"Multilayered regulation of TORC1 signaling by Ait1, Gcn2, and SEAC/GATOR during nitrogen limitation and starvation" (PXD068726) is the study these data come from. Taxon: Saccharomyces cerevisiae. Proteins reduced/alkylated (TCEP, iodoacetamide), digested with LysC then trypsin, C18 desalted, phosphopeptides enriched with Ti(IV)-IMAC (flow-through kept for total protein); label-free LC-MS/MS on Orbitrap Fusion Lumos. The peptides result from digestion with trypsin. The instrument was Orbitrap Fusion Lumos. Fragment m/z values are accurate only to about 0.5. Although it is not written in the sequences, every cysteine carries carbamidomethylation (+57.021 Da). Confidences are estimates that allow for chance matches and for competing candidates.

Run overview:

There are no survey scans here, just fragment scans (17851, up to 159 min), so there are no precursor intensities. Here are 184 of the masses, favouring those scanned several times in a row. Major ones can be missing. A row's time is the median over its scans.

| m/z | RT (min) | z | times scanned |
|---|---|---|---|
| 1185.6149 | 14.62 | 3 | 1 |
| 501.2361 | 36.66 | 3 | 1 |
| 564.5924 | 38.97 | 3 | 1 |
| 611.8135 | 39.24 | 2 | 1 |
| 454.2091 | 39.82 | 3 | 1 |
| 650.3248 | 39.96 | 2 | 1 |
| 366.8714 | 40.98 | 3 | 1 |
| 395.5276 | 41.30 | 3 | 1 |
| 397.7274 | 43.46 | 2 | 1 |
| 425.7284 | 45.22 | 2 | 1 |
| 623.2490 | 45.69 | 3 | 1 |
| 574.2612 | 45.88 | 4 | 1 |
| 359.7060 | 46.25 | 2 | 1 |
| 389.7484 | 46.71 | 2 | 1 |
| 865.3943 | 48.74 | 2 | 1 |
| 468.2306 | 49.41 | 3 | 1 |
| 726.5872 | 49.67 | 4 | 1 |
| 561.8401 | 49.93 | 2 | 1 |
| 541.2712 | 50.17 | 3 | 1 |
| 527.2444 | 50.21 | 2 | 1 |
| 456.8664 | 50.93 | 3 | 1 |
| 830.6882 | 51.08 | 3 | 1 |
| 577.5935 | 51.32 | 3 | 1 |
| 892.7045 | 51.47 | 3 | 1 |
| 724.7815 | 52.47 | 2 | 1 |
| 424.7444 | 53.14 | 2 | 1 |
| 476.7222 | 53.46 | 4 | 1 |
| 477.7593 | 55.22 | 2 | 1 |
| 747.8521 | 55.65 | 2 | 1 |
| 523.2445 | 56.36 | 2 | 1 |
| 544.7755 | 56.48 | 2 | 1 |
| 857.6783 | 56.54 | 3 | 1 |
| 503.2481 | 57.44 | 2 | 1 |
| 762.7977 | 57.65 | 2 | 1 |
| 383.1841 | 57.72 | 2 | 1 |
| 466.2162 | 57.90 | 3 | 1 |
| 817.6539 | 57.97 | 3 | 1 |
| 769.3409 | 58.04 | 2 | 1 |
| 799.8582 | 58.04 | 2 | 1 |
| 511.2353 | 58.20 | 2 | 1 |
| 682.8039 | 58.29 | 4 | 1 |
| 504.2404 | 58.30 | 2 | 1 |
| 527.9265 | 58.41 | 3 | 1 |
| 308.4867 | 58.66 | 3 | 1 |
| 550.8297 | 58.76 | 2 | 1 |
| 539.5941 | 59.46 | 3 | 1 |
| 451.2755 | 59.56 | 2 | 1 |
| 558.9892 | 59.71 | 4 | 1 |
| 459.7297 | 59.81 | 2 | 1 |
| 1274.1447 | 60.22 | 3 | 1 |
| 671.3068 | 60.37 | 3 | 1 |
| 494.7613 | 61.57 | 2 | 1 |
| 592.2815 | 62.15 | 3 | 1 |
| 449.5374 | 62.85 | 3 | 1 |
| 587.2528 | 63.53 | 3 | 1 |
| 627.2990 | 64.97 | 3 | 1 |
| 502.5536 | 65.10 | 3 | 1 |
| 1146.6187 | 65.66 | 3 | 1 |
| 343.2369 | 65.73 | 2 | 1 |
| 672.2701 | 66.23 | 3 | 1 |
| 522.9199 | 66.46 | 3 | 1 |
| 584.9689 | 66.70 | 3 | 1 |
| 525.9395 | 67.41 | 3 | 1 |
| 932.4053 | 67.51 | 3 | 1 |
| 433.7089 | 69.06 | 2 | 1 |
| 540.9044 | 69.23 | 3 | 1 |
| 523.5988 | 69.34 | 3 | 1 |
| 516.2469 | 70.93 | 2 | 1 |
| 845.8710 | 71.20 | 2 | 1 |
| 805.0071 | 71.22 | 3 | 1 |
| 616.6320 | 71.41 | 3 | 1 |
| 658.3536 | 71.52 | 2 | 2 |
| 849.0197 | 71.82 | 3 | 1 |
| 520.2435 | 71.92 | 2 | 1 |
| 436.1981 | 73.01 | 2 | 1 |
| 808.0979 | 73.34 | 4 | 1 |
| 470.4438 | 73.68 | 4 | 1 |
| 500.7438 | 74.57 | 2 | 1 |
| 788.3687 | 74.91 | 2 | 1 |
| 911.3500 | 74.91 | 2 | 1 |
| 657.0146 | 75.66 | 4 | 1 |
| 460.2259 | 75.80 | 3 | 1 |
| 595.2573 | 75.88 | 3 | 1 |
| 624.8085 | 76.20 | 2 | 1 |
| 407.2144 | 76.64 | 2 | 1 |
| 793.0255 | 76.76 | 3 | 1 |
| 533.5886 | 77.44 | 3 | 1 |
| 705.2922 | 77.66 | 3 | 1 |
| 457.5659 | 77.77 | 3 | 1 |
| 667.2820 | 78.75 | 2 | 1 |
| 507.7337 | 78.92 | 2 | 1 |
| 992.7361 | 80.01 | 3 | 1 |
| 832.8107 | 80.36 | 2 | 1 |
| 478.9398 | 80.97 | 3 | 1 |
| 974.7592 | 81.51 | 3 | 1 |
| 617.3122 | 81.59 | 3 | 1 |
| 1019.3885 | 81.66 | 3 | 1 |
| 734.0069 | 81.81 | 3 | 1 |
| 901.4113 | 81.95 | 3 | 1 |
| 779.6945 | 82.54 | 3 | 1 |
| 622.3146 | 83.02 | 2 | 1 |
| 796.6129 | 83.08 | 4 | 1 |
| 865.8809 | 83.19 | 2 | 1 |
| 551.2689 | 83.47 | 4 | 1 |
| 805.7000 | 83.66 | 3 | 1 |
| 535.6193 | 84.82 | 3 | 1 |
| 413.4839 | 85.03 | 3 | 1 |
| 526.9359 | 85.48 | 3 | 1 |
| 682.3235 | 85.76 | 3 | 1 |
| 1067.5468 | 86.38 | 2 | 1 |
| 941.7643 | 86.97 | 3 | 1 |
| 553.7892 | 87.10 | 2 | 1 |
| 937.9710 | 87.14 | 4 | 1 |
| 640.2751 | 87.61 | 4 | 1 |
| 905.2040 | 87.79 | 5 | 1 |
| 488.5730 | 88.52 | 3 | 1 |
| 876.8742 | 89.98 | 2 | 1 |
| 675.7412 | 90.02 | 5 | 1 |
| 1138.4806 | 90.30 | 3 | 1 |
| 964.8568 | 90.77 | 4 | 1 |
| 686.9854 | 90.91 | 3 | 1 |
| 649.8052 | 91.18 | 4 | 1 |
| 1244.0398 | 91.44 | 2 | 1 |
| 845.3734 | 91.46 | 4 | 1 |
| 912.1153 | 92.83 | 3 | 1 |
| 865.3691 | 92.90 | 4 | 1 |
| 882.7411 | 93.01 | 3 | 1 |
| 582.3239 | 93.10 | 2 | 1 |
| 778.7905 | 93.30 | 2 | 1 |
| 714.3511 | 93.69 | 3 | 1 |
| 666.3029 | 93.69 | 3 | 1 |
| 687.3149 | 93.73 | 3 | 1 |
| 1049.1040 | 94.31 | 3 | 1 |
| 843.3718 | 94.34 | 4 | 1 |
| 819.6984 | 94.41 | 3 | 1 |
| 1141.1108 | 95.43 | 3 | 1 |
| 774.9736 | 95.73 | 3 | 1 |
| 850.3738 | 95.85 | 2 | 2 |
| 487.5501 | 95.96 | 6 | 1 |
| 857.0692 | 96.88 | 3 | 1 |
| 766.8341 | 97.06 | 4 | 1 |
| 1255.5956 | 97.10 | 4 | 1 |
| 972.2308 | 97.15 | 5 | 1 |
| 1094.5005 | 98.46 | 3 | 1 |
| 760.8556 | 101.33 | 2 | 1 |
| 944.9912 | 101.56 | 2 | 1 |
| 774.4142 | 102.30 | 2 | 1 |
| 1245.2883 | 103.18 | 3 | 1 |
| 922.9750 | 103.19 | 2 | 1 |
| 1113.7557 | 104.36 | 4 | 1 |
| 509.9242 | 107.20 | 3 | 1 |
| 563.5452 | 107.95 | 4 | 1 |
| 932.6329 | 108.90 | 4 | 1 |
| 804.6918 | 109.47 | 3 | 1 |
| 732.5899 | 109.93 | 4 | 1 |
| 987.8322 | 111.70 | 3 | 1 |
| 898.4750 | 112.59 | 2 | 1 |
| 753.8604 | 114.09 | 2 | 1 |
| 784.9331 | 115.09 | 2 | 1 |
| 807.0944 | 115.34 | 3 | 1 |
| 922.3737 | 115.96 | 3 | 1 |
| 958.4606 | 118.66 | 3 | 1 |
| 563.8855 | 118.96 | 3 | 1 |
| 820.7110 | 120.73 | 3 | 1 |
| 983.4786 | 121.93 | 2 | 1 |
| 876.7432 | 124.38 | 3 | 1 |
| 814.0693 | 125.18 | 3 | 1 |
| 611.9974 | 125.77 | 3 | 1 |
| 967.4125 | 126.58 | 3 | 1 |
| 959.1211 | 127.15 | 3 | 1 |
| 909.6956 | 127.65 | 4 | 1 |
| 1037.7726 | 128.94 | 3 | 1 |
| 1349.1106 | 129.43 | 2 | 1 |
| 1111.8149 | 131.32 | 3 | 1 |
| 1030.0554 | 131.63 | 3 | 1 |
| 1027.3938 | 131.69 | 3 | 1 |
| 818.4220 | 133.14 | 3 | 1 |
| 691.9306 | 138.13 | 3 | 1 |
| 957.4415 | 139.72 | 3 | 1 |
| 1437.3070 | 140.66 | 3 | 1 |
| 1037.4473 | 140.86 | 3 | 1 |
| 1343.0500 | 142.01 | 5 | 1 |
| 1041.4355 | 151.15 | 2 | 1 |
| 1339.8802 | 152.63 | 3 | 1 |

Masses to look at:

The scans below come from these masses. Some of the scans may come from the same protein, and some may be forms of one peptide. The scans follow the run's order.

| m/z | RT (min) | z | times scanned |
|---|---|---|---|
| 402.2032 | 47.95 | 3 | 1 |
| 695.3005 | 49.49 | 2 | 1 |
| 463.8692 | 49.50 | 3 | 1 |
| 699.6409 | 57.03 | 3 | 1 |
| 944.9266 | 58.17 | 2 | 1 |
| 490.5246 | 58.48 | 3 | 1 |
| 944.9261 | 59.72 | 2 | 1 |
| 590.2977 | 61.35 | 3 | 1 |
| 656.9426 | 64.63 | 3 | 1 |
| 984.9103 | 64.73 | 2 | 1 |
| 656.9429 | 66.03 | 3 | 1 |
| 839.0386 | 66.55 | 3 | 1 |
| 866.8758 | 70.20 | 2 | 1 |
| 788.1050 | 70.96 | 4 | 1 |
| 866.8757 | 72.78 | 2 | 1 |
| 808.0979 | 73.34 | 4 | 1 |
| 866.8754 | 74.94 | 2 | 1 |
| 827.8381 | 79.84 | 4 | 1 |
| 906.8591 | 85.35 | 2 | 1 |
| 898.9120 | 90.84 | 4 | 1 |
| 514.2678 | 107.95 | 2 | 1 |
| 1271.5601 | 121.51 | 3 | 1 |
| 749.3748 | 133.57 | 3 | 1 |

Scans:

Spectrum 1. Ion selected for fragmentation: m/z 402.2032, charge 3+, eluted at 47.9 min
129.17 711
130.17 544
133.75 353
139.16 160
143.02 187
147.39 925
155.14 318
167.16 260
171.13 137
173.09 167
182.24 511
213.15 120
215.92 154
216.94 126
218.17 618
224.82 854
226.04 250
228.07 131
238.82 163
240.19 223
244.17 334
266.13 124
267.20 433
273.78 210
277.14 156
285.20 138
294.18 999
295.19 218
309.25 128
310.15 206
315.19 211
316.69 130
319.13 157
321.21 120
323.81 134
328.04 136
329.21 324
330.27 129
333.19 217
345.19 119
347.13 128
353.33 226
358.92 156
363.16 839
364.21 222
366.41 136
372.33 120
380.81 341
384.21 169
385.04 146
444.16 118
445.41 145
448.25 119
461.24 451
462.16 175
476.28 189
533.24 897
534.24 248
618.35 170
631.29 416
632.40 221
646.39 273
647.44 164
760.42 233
Peak labels: 218.17: y_2, 347.13: y_3, 461.24: y_4, 294.18: b_2, 277.14: b_2-NH3, 363.16: b_3-H3PO4, 182.24: b_3-H3PO4^2, 476.28: b_4-H3PO4, 238.82: b_4-H3PO4^2, 267.20: b_5-H3PO4^2, 646.39: b_6-H3PO4, 323.81: b_6-H3PO4^2, 760.42: b_7-H3PO4, 380.81: b_7-H3PO4^2, 445.41: b_8-H3PO4^2, 129.17: a_1, 444.16: b_3-NH3 or y_4-NH3, 631.29: b_5 or y_6, 364.21: b_3-H3PO4 iso1, 462.16: y_4 iso1
Leading candidate: RHS[+79.9663]LGLNEAK (0.99)

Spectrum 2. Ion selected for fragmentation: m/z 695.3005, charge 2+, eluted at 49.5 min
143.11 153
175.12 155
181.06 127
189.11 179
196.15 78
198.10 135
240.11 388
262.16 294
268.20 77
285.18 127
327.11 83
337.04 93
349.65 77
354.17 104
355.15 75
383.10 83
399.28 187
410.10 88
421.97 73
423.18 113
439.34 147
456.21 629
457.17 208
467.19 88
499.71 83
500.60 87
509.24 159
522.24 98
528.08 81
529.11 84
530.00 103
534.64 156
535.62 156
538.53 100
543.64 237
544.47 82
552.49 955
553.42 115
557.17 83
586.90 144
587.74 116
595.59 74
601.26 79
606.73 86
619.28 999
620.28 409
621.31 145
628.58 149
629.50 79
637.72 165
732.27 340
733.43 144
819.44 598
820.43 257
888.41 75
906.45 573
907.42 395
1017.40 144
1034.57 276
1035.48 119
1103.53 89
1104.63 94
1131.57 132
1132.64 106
Peak labels: 175.12: y_1, 262.16: y_2, 399.28: y_3, 456.21: y_4, 619.28: y_5, 732.27: y_6, 819.44: y_7, 906.45: y_8, 1034.57: y_9, 189.11: b_2, 888.41: y_8-H2O, 1103.53: y_10-H3PO4, 552.49: y_10-H3PO4^2, 467.19: b_4-NH3, 457.17: y_4 iso1, 620.28: y_5 iso1, 733.43: y_6 iso1, 820.43: y_7 iso1, 907.42: y_8 iso1, 1035.48: y_9 iso1
Leading candidate: TSS[+79.9663]QSSIYGHSR (0.95)

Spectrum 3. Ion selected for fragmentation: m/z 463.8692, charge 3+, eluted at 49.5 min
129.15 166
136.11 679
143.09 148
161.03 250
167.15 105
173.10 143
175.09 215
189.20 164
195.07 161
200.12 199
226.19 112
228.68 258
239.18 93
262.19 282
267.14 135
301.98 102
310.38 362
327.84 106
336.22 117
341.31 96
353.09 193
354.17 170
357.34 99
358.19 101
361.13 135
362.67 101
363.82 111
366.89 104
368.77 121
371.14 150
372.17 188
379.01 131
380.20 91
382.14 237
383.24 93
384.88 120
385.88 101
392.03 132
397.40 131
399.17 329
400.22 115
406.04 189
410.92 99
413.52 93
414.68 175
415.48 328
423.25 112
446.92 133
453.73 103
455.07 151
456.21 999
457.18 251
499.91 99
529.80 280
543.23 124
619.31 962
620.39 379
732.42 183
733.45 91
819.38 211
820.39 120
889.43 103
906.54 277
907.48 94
Peak labels: 175.09: y_1, 262.19: y_2, 399.17: y_3, 456.21: y_4, 228.68: y_4^2, 619.31: y_5, 310.38: y_5^2, 732.42: y_6, 366.89: y_6^2, 819.38: y_7, 906.54: y_8, 453.73: y_8^2, 189.20: b_2, 543.23: a_5, 136.11: imm. Y, 400.22: y_3 iso1, 457.18: y_4 iso1, 620.39: y_5 iso1, 733.45: y_6 iso1, 820.39: y_7 iso1, 907.48: y_8 iso1
Leading candidate: TSS[+79.9663]QSSIYGHSR (0.45); TS[+79.9663]SQSSIYGHSR (0.30); T[+79.9663]SSQSSIYGHSR (0.20)
These differ only in where the modification sits.

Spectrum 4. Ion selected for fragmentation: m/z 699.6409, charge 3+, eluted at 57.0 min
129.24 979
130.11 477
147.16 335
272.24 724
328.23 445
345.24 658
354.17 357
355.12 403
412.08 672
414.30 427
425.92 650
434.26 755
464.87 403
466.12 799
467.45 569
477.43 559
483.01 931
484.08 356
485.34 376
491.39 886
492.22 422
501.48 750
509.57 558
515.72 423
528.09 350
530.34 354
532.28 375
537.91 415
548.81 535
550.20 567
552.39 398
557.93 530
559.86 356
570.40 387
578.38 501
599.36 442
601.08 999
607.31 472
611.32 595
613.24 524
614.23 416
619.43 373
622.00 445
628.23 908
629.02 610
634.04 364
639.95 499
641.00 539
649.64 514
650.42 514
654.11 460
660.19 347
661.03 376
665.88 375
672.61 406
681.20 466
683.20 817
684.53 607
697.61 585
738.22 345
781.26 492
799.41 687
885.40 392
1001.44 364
Peak labels: 147.16: y_1, 345.24: y_3, 599.36: y_5, 799.41: y_7, 1001.44: y_9, 501.48: y_9^2, 491.39: b_8^2, 548.81: b_9^2
Leading candidate: KRS[+79.9663]STINNDSDSLSS[+79.9663]PTK (0.20); KRSS[+79.9663]TINNDSDSLSS[+79.9663]PTK (0.15); KRSST[+79.9663]INNDSDSLSS[+79.9663]PTK (0.10)
These differ only in where the modification sits.

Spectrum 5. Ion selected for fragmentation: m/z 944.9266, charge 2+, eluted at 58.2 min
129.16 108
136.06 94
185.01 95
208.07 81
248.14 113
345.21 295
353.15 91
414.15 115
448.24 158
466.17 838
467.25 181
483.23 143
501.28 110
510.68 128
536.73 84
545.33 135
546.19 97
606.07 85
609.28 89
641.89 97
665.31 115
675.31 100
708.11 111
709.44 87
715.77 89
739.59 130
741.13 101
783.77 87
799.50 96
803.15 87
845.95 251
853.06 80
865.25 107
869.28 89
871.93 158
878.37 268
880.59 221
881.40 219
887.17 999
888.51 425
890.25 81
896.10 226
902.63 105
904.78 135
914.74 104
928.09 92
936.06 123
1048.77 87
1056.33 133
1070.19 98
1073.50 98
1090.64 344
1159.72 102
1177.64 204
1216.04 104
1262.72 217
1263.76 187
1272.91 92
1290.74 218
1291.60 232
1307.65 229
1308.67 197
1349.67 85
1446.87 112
Peak labels: 248.14: y_2, 345.21: y_3, 799.50: y_7, 545.33: b_5, 888.51: b_8, 1090.64: b_10, 1177.64: b_11, 1290.74: b_12, 1073.50: b_10-NH3, 1159.72: b_11-H2O, 1446.87: b_14-H3PO4, 129.16: a_1 or y_1-H2O, 414.15: y_4-H3PO4 or b_4-H2O, 501.28: y_5-H3PO4 or y_9^2, 896.10: precursor-H3PO4^2, 936.06: precursor-H2O^2
Leading candidate: RSSTINNDSDSLSS[+79.9663]PTK (0.85); RSSTINNDSDSLS[+79.9663]SPTK (0.10)
These differ only in where the modification sits.

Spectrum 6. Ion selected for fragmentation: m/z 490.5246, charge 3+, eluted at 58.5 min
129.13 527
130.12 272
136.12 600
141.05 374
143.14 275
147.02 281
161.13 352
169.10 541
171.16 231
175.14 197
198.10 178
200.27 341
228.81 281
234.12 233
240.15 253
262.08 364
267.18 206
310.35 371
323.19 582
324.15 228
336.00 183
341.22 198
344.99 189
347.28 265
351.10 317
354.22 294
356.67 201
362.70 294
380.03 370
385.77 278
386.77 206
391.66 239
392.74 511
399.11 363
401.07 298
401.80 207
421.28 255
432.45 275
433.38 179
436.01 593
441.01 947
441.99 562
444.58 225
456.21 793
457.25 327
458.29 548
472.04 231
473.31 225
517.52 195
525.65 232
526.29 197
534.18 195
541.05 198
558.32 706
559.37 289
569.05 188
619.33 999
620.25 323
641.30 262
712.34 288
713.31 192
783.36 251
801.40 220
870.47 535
Peak labels: 175.14: y_1, 262.08: y_2, 399.11: y_3, 200.27: y_3^2, 456.21: y_4, 228.81: y_4^2, 619.33: y_5, 310.35: y_5^2, 801.40: y_7-H3PO4, 171.16: b_2-H3PO4, 473.31: b_5-H3PO4, 458.29: precursor-H3PO4^3, 136.12: imm. Y, 457.25: y_4 iso1, 620.25: y_5 iso1
Leading candidate: TS[+79.9663]SQSS[+79.9663]IYGHSR (0.35); TSS[+79.9663]QSS[+79.9663]IYGHSR (0.30); T[+79.9663]SSQSS[+79.9663]IYGHSR (0.20); TSSQS[+79.9663]S[+79.9663]IYGHSR (0.05)
These differ only in where the modification sits.

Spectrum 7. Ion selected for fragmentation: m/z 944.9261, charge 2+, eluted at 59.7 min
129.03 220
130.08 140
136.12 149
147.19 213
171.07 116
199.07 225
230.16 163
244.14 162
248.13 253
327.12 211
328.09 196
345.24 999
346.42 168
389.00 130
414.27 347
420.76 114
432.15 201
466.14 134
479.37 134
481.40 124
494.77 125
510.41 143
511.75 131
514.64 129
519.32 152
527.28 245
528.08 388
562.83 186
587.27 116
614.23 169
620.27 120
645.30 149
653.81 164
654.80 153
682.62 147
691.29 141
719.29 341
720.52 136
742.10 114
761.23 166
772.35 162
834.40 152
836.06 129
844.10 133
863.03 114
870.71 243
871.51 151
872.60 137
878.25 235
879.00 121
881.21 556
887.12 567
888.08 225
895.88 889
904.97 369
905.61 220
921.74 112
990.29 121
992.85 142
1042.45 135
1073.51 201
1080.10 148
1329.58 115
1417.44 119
Peak labels: 147.19: y_1, 248.13: y_2, 345.24: y_3, 432.15: y_4, 519.32: y_5, 719.29: y_7, 834.40: y_8, 244.14: b_2, 528.08: b_9^2, 230.16: y_2-H2O, 327.12: y_3-H2O, 414.27: b_4-H3PO4, 527.28: b_5-H3PO4, 479.37: b_9-H3PO4^2, 772.35: b_15-H3PO4^2, 129.03: a_1 or y_1-H2O, 895.88: precursor-H3PO4^2
Leading candidate: RSST[+79.9663]INNDSDSLSSPTK (0.40); RSS[+79.9663]TINNDSDSLSSPTK (0.35); RS[+79.9663]STINNDSDSLSSPTK (0.10); RSSTINNDS[+79.9663]DSLSSPTK (0.10)
These differ only in where the modification sits.

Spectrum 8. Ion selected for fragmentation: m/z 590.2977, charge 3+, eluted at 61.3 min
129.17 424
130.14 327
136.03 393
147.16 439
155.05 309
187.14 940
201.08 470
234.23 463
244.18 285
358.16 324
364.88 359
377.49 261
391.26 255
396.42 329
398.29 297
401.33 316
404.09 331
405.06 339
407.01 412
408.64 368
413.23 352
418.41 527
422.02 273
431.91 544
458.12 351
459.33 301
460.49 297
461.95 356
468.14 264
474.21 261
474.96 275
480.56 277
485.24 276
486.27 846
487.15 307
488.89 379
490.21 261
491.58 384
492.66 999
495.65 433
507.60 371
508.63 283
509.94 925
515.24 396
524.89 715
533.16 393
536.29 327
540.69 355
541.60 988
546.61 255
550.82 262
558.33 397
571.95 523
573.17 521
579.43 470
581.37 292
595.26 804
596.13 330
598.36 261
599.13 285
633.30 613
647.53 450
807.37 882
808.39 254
Peak labels: 147.16: y_1, 595.26: y_4, 807.37: y_6, 244.18: b_2, 486.27: b_4, 633.30: b_5, 129.17: a_1 or y_1-H2O, 468.14: y_7^2 or b_4-H2O, 136.03: imm. Y, 487.15: b_4 iso1, 596.13: y_4 iso1, 808.39: y_6 iso1
Leading candidate: RSLEFNSQPDYREK (0.99)

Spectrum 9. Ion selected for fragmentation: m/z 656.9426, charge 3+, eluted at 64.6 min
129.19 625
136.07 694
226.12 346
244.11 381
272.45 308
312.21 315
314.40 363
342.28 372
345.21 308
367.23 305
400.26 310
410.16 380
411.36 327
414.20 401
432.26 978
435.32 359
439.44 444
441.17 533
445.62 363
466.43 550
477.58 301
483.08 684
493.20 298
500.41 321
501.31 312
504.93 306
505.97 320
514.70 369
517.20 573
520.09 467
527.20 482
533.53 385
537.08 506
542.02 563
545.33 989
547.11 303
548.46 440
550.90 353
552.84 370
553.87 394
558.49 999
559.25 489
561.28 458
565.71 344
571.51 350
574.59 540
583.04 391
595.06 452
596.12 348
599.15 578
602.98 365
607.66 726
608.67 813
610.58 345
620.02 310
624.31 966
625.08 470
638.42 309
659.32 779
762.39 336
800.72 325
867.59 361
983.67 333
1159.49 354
Peak labels: 345.21: y_3, 599.15: y_5, 244.11: b_2, 432.26: b_4, 545.33: b_5, 659.32: b_6, 129.19: a_1 or y_1-H2O, 414.20: y_4-H3PO4 or b_4-H2O, 624.31: precursor-H3PO4^3
Leading candidate: RSSTINNDS[+79.9663]DSLSS[+79.9663]PTK (0.60); RSSTINNDS[+79.9663]DSLS[+79.9663]SPTK (0.15); RSSTINNDSDS[+79.9663]LSS[+79.9663]PTK (0.10); RSSTINNDS[+79.9663]DSLSSPT[+79.9663]K (0.05)
These differ only in where the modification sits.

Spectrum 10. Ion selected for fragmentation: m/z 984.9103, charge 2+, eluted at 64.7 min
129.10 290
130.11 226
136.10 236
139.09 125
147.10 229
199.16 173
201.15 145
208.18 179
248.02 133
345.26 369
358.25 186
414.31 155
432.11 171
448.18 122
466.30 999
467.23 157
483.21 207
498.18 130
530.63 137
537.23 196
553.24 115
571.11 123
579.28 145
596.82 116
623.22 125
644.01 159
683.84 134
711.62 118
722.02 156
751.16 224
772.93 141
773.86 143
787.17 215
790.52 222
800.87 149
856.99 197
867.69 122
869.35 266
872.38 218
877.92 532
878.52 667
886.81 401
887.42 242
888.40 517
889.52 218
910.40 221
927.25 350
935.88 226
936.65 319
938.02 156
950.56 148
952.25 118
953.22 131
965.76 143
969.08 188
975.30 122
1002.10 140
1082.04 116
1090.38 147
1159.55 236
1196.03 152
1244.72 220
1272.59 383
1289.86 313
Peak labels: 147.10: y_1, 248.02: y_2, 345.26: y_3, 432.11: b_4, 888.40: b_8, 975.30: b_9, 1090.38: b_10, 1159.55: b_11-H3PO4, 1272.59: b_12-H3PO4, 129.10: a_1 or y_1-H2O, 414.31: y_4-H3PO4 or b_4-H2O, 935.88: precursor-H3PO4^2, 889.52: b_8 iso1
Leading candidate: RSSTINNDSDS[+79.9663]LSS[+79.9663]PTK (0.45); RSSTINNDSDSLS[+79.9663]S[+79.9663]PTK (0.35); RSSTINNDSDS[+79.9663]LS[+79.9663]SPTK (0.10)
These differ only in where the modification sits.

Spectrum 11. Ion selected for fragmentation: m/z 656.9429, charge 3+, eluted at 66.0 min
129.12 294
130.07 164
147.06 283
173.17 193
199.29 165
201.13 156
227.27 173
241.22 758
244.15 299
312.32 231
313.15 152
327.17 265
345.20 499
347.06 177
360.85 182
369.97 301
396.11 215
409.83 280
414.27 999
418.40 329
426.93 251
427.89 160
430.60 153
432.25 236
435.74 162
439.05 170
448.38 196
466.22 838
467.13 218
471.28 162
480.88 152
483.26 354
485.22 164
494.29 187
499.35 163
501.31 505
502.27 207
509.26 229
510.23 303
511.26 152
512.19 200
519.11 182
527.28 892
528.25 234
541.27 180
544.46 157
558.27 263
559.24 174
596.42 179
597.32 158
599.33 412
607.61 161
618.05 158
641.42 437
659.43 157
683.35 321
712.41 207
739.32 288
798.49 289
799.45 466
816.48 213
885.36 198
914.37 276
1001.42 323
Peak labels: 147.06: y_1, 345.20: y_3, 173.17: y_3^2, 432.25: y_4, 599.33: y_5, 712.41: y_6, 799.45: y_7, 914.37: y_8, 1001.42: y_9, 244.15: b_2, 512.19: b_4, 739.32: b_6, 327.17: y_3-H2O, 527.28: b_5-H3PO4, 641.42: b_6-H3PO4, 435.74: b_8-H3PO4^2, 129.12: a_1 or y_1-H2O, 414.27: b_4-H3PO4 or y_4-H2O, 501.31: y_9^2 or y_5-H3PO4
Leading candidate: RSS[+79.9663]TINNDSDSLS[+79.9663]SPTK (0.25); RSS[+79.9663]TINNDSDSLSS[+79.9663]PTK (0.20); RSST[+79.9663]INNDSDSLSS[+79.9663]PTK (0.10); RS[+79.9663]STINNDSDSLS[+79.9663]SPTK (0.10)
These differ only in where the modification sits.

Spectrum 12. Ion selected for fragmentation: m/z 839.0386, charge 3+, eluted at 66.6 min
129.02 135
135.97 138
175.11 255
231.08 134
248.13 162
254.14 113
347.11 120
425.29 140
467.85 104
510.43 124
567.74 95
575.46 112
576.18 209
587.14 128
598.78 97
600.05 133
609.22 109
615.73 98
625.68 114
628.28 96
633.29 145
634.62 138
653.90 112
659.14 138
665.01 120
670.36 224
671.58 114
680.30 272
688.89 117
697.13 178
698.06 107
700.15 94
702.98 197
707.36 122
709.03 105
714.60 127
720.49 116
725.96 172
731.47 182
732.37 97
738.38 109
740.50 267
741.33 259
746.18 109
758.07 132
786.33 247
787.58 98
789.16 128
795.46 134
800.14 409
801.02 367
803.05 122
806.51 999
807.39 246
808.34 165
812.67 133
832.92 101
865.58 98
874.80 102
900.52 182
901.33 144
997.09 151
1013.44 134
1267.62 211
Peak labels: 175.11: y_1, 425.29: y_3, 670.36: y_5, 900.52: y_7, 1013.44: y_8, 633.29: y_10^2, 254.14: b_2, 625.68: b_12^2, 803.05: y_13-H2O^2, 795.46: b_9-H3PO4, 1267.62: b_13-H3PO4, 702.98: b_14-H3PO4^2, 800.14: b_15-NH3^2, 997.09: b_19-H3PO4^2, 806.51: precursor-H3PO4^3
Leading candidate: RPVASSAGS[+79.9663]ENNDHLDDMNHLR (0.65); RPVAS[+79.9663]SAGSENNDHLDDMNHLR (0.20); RPVASS[+79.9663]AGSENNDHLDDMNHLR (0.10)
These differ only in where the modification sits.

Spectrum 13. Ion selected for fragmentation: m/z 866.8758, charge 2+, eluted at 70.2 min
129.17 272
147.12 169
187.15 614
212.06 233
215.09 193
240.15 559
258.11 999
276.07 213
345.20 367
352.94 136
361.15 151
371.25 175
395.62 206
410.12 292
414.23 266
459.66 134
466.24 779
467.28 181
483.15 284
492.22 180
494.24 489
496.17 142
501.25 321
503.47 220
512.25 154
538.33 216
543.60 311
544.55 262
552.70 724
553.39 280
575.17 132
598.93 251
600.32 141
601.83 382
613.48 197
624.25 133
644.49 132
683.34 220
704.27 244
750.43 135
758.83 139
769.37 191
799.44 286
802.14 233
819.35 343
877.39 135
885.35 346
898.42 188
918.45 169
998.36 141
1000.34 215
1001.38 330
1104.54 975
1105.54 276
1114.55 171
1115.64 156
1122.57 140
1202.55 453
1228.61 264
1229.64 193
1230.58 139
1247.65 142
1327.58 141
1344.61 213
Peak labels: 147.12: y_1, 345.20: y_3, 512.25: y_4, 799.44: y_7, 1001.38: y_9, 1344.61: y_12, 276.07: b_3, 819.35: b_8, 129.17: y_1-H2O, 414.23: y_4-H3PO4, 494.24: y_4-H2O, 258.11: b_3-H2O, 371.25: b_4-H2O, 600.32: b_6-NH3, 361.15: a_4, 704.27: a_7, 501.25: y_5-H3PO4 or y_9^2
Leading candidate: SSTINNDSDSLSS[+79.9663]PTK (0.98)

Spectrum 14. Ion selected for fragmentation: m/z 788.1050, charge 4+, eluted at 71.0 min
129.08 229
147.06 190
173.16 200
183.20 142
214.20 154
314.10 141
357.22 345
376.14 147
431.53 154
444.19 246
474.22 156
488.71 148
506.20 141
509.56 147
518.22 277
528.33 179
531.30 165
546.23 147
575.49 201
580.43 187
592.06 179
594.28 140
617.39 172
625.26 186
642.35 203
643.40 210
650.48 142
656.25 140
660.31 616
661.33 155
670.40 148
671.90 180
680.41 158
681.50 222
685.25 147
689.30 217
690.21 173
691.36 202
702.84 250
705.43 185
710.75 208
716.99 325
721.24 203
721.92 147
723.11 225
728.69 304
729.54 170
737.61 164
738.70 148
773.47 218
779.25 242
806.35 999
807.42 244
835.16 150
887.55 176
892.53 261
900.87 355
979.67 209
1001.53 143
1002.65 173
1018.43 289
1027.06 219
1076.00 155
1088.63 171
Peak labels: 147.06: y_1, 357.22: y_3, 444.19: y_4, 531.30: y_5, 660.31: y_6, 773.47: y_7, 887.55: y_8, 1001.53: y_9, 1088.63: y_10, 716.99: b_19^3, 129.08: y_1-H2O, 691.36: b_6-NH3, 214.20: a_2, 661.33: y_6 iso1
Leading candidate: QLAHEEHINNDGDNDDENSNNIESSPLK at M+1 (0.85)

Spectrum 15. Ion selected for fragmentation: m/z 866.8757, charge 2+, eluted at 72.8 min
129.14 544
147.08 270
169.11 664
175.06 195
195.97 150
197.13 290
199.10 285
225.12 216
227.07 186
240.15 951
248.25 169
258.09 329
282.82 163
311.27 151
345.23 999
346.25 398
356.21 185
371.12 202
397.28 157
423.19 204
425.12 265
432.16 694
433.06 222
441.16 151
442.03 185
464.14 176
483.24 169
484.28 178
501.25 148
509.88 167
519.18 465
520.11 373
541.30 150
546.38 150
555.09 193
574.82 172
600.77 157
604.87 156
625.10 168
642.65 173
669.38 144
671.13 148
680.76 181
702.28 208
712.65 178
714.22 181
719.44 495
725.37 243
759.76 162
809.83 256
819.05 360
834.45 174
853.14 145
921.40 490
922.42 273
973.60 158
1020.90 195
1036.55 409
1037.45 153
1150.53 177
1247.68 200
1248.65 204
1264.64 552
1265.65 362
Peak labels: 248.25: y_2, 345.23: y_3, 432.16: y_4, 519.18: y_5, 719.44: y_7, 834.45: y_8, 921.40: y_9, 1036.55: y_10, 1150.53: y_11, 1264.64: y_12, 175.06: b_2, 356.21: b_3, 129.14: y_1-H2O, 501.25: y_5-H2O, 702.28: y_7-NH3, 258.09: b_3-H3PO4, 371.12: b_4-H3PO4, 714.22: b_7-H3PO4, 441.16: a_4, 555.09: a_5, 669.38: a_6, 147.08: y_1 or a_2, 433.06: y_4 iso1, 922.42: y_9 iso1, 1037.45: y_10 iso1, 1265.65: y_12 iso1
Leading candidate: SST[+79.9663]INNDSDSLSSPTK (0.45); SS[+79.9663]TINNDSDSLSSPTK (0.30); S[+79.9663]STINNDSDSLSSPTK (0.25)
These differ only in where the modification sits.

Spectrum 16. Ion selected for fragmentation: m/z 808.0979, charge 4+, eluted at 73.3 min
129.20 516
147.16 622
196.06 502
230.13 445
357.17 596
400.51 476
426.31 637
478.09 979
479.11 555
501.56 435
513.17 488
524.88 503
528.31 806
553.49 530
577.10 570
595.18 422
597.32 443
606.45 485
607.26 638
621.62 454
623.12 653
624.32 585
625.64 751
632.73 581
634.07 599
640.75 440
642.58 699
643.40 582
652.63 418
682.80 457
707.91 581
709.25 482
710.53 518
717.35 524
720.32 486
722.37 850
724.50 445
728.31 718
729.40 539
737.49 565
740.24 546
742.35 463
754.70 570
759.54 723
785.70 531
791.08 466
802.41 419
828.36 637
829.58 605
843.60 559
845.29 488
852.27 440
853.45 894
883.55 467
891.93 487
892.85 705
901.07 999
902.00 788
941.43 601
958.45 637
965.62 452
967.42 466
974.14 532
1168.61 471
Peak labels: 147.16: y_1, 357.17: y_3, 740.24: y_6, 853.45: y_7, 967.42: y_8, 1168.61: y_10, 845.29: b_7, 958.45: b_8, 737.49: b_13^2, 852.27: b_15^2, 974.14: b_17^2
Leading candidate: QLAHEEHINNDGDNDDENSNNIESS[+79.9663]PLK at M+1 (0.30)

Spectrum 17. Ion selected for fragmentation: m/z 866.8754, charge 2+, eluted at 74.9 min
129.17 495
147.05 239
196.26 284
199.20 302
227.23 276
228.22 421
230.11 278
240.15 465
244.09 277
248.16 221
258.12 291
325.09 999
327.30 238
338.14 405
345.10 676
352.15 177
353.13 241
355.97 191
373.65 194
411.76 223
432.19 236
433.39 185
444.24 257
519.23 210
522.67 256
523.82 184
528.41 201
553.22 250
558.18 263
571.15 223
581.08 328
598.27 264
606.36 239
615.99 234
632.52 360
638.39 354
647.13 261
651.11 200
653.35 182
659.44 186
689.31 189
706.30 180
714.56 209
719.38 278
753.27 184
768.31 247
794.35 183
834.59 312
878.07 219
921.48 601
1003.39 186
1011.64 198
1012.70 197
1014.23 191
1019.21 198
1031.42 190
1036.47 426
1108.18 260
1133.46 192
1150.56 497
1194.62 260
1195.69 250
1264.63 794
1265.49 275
Peak labels: 147.05: y_1, 248.16: y_2, 345.10: y_3, 432.19: y_4, 519.23: y_5, 632.52: y_6, 719.38: y_7, 834.59: y_8, 921.48: y_9, 1036.47: y_10, 1150.56: y_11, 1264.63: y_12, 689.31: y_13^2, 355.97: b_3, 1014.23: b_9, 129.17: y_1-H2O, 258.12: b_3-H3PO4, 338.14: b_3-H2O, 794.35: b_7-H2O, 1003.39: b_10-H3PO4, 1265.49: y_12 iso1
Leading candidate: SS[+79.9663]TINNDSDSLSSPTK (0.50); S[+79.9663]STINNDSDSLSSPTK (0.40); SST[+79.9663]INNDSDSLSSPTK (0.10)
These differ only in where the modification sits.

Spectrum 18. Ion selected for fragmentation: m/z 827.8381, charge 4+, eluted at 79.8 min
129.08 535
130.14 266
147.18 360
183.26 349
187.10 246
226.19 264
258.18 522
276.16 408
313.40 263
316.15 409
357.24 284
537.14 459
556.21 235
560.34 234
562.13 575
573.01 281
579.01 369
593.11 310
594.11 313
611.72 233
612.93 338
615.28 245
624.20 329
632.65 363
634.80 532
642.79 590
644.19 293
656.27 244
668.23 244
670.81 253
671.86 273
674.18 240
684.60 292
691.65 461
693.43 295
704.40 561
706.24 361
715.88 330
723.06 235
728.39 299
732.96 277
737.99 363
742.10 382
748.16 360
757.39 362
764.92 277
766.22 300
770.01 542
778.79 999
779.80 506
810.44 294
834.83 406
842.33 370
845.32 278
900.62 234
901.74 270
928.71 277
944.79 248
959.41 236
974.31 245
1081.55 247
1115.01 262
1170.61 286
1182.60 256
Peak labels: 147.18: y_1, 357.24: y_3, 1081.55: y_9, 845.32: b_7, 537.14: b_9^2, 974.31: b_17^2, 129.08: y_1-H2O
Leading candidate: QLAHEEHINNDGDNDDENS[+79.9663]NNIESS[+79.9663]PLK (0.55); QLAHEEHINNDGDNDDENSNNIES[+79.9663]S[+79.9663]PLK (0.20); QLAHEEHINNDGDNDDENS[+79.9663]NNIES[+79.9663]SPLK (0.15)
These differ only in where the modification sits.

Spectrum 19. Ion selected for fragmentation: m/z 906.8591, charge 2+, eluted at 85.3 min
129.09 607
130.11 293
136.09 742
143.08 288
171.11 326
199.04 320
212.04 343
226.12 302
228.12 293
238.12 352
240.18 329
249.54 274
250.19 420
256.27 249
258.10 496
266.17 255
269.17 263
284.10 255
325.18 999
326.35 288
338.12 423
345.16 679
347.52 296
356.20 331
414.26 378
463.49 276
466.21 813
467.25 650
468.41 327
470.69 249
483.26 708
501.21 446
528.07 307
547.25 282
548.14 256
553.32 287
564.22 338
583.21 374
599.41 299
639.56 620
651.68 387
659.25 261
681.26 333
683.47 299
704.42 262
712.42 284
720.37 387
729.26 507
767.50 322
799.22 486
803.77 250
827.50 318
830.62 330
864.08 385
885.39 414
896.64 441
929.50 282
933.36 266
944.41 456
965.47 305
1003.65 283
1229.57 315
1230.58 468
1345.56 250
Peak labels: 345.16: y_3, 712.42: y_6, 799.22: y_7, 129.09: y_1-H2O, 414.26: y_4-H3PO4, 501.21: y_5-H3PO4, 720.37: y_13-H3PO4^2, 258.10: b_3-H2O, 599.41: y_5 or b_6-H2O
Leading candidate: SSTINNDS[+79.9663]DSLSS[+79.9663]PTK (0.55); SSTINNDSDS[+79.9663]LSS[+79.9663]PTK (0.15); S[+79.9663]STINNDSDSLSS[+79.9663]PTK (0.10)
These differ only in where the modification sits.

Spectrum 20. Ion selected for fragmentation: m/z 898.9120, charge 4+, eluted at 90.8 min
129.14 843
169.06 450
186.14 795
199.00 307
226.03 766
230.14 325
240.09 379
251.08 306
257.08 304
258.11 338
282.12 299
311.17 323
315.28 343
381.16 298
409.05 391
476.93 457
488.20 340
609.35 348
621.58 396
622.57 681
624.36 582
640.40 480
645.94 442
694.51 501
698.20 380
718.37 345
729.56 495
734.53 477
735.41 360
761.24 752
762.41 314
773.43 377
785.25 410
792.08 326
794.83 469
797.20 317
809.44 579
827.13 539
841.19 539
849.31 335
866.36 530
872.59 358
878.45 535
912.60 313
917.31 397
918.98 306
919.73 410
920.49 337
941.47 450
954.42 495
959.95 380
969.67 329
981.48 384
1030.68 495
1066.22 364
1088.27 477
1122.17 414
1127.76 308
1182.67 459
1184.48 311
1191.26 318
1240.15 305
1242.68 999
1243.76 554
Peak labels: 624.36: y_5, 761.24: y_6, 381.16: y_6^2, 1242.68: y_11, 912.60: y_16^2, 1240.15: y_21^2, 959.95: y_25^3, 186.14: b_2, 257.08: b_3, 762.41: y_6 iso1, 1243.76: y_11 iso1
Leading candidate: GQADDNNEGPDEEES[+79.9663]TKEVPKPGTIIHFSTNR at M+1 (0.55); GQADDNNEGPDEEEST[+79.9663]KEVPKPGTIIHFSTNR at M+1 (0.35)
These differ only in where the modification sits.

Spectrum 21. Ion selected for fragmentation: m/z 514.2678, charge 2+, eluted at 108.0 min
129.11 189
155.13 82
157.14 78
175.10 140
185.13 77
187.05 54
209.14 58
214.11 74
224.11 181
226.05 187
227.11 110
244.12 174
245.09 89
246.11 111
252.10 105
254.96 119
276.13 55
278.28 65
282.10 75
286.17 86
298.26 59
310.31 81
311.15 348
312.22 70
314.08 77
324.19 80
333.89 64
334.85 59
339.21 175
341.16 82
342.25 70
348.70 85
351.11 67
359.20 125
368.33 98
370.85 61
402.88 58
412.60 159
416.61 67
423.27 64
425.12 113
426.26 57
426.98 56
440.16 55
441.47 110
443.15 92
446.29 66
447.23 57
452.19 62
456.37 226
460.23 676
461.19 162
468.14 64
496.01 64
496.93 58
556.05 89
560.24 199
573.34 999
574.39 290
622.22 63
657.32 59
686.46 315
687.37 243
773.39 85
Peak labels: 175.10: y_1, 246.11: y_2, 359.20: y_3, 460.23: y_4, 573.34: y_5, 686.46: y_6, 773.39: y_7, 254.96: b_2, 341.16: y_3-H2O, 244.12: b_3-H3PO4, 314.08: a_3, 461.19: y_4 iso1, 574.39: y_5 iso1
Leading candidate: SS[+79.9663]SILTLAR (0.55); S[+79.9663]SSILTLAR (0.40)
These differ only in where the modification sits.

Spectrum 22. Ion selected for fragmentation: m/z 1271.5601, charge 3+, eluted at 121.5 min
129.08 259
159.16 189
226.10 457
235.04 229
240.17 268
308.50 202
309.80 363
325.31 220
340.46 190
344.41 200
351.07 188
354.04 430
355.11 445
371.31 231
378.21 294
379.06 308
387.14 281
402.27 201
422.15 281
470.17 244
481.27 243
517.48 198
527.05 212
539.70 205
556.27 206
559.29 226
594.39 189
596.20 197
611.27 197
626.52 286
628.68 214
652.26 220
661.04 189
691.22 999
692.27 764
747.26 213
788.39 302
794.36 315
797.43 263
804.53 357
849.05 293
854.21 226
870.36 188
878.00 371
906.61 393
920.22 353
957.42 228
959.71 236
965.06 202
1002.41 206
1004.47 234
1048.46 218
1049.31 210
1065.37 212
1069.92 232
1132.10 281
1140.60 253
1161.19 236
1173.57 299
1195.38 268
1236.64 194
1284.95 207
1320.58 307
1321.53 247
Peak labels: 378.21: y_4, 594.39: y_6, 691.22: y_7, 804.53: y_8, 1320.58: y_12, 661.04: y_12^2, 1004.47: y_18^2, 652.26: b_5, 129.08: y_1-H2O, 240.17: b_2-H2O, 788.39: b_7-H3PO4, 1069.92: b_20-H3PO4^2, 1321.53: y_12 iso1
Leading candidate: QES[+79.9663]INSFNSDETSSLSDVESQQPQQYIPSESGSK (0.25); QESINS[+79.9663]FNSDETSSLSDVESQQPQQYIPSESGSK (0.10)
These differ only in where the modification sits.

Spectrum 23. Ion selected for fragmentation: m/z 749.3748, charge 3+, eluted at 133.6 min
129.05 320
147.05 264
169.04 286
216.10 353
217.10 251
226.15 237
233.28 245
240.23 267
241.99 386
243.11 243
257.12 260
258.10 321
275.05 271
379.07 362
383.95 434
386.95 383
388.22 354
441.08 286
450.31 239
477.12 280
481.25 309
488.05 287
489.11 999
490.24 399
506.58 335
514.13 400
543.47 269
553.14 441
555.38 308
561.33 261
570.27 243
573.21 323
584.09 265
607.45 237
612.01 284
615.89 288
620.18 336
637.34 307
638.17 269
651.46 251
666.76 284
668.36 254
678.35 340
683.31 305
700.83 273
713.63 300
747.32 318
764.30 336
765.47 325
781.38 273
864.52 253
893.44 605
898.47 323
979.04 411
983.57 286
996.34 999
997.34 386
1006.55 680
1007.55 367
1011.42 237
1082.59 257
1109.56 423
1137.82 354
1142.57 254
Peak labels: 147.05: y_1, 275.05: y_2, 388.22: y_3, 489.11: y_4, 764.30: y_6, 893.44: y_7, 1006.55: y_8, 781.38: b_6, 996.34: b_8, 1109.56: b_9, 555.38: b_9^2, 257.12: y_2-H2O, 226.15: b_2-H2O, 441.08: b_4-H3PO4, 570.27: b_5-H3PO4, 898.47: b_8-H3PO4, 1011.42: b_9-H3PO4, 1142.57: b_10-H3PO4, 612.01: b_10-H2O^2, 216.10: a_2, 129.05: a_1 or y_1-H2O, 668.36: b_5 or b_11-H2O^2, 683.31: y_11^2 or b_6-H3PO4, 490.24: y_4 iso1, 997.34: b_8 iso1, 1007.55: y_8 iso1
Leading candidate: RSQS[+79.9663]ELTNLMIEQFTLQK (0.65); RS[+79.9663]QSELTNLMIEQFTLQK (0.30)
These differ only in where the modification sits.

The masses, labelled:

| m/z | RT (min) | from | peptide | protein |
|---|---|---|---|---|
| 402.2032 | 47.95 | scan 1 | RHS[+79.9663]LGLNEAK | SSD1 |
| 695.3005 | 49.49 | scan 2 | TSS[+79.9663]QSSIYGHSR | SSD1 |
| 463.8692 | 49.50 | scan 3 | TSS[+79.9663]QSSIYGHSR (site uncertain) | SSD1 |
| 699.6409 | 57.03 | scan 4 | KRS[+79.9663]STINNDSDSLSS[+79.9663]PTK (only a guess) | SSD1, if the peptide is right |
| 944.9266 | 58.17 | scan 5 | RSSTINNDSDSLSS[+79.9663]PTK (site uncertain) | SSD1 |
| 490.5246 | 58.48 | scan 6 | TS[+79.9663]SQSS[+79.9663]IYGHSR (site uncertain) | SSD1 |
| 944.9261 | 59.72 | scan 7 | RSST[+79.9663]INNDSDSLSSPTK (site uncertain) | SSD1 |
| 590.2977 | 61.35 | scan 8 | RSLEFNSQPDYREK | ILV5 |
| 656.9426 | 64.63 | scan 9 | RSSTINNDS[+79.9663]DSLSS[+79.9663]PTK (site uncertain) | SSD1 |
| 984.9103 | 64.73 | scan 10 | RSSTINNDSDS[+79.9663]LSS[+79.9663]PTK (site uncertain) | SSD1 |
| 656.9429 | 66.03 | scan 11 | RSS[+79.9663]TINNDSDSLS[+79.9663]SPTK (only a guess) | SSD1, if the peptide is right |
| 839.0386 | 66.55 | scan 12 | RPVASSAGS[+79.9663]ENNDHLDDMNHLR (site uncertain) | IVY1 |
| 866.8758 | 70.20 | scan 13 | SSTINNDSDSLSS[+79.9663]PTK | SSD1 |
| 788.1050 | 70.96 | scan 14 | QLAHEEHINNDGDNDDENSNNIESSPLK at M+1 | ASK1 |
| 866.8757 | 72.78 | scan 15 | SST[+79.9663]INNDSDSLSSPTK (site uncertain) | SSD1 |
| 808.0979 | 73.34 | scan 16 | QLAHEEHINNDGDNDDENSNNIESS[+79.9663]PLK at M+1 (only a guess) | ASK1, if the peptide is right |
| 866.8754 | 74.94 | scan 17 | SS[+79.9663]TINNDSDSLSSPTK (site uncertain) | SSD1 |
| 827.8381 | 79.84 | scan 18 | QLAHEEHINNDGDNDDENS[+79.9663]NNIESS[+79.9663]PLK (site uncertain) | ASK1 |
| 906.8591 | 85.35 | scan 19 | SSTINNDS[+79.9663]DSLSS[+79.9663]PTK (uncertain) | SSD1, if the peptide is right |
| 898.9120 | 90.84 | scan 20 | GQADDNNEGPDEEES[+79.9663]TKEVPKPGTIIHFSTNR at M+1 (site uncertain) | ASK1 |
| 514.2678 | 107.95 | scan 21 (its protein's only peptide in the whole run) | SS[+79.9663]SILTLAR (site uncertain) | COG3 (rests on one peptide) |
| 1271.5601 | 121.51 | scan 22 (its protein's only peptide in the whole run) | QES[+79.9663]INSFNSDETSSLSDVESQQPQQYIPSESGSK (only a guess) | TPO3, if the peptide is right (rests on one peptide) |
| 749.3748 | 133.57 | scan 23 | RSQS[+79.9663]ELTNLMIEQFTLQK (site uncertain) | SSD1 |

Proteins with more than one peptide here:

- Scans 1, 2, 3, 5, 6, 7, 9, 10, 13, 15, 17 and 23: 5 peptides of Protein SSD1 (SSD1, P24276). These scans cover residues 39-56, 150-171 and 479-495 of its 1250 residues. Scans 4, 11 and 19 may belong here too.
- Scans 14, 18 and 20: 2 peptides of DASH complex subunit ASK1 (ASK1, P35734). These scans cover residues 226-253 and 261-292 of its 292 residues. Scan 16 may belong here too.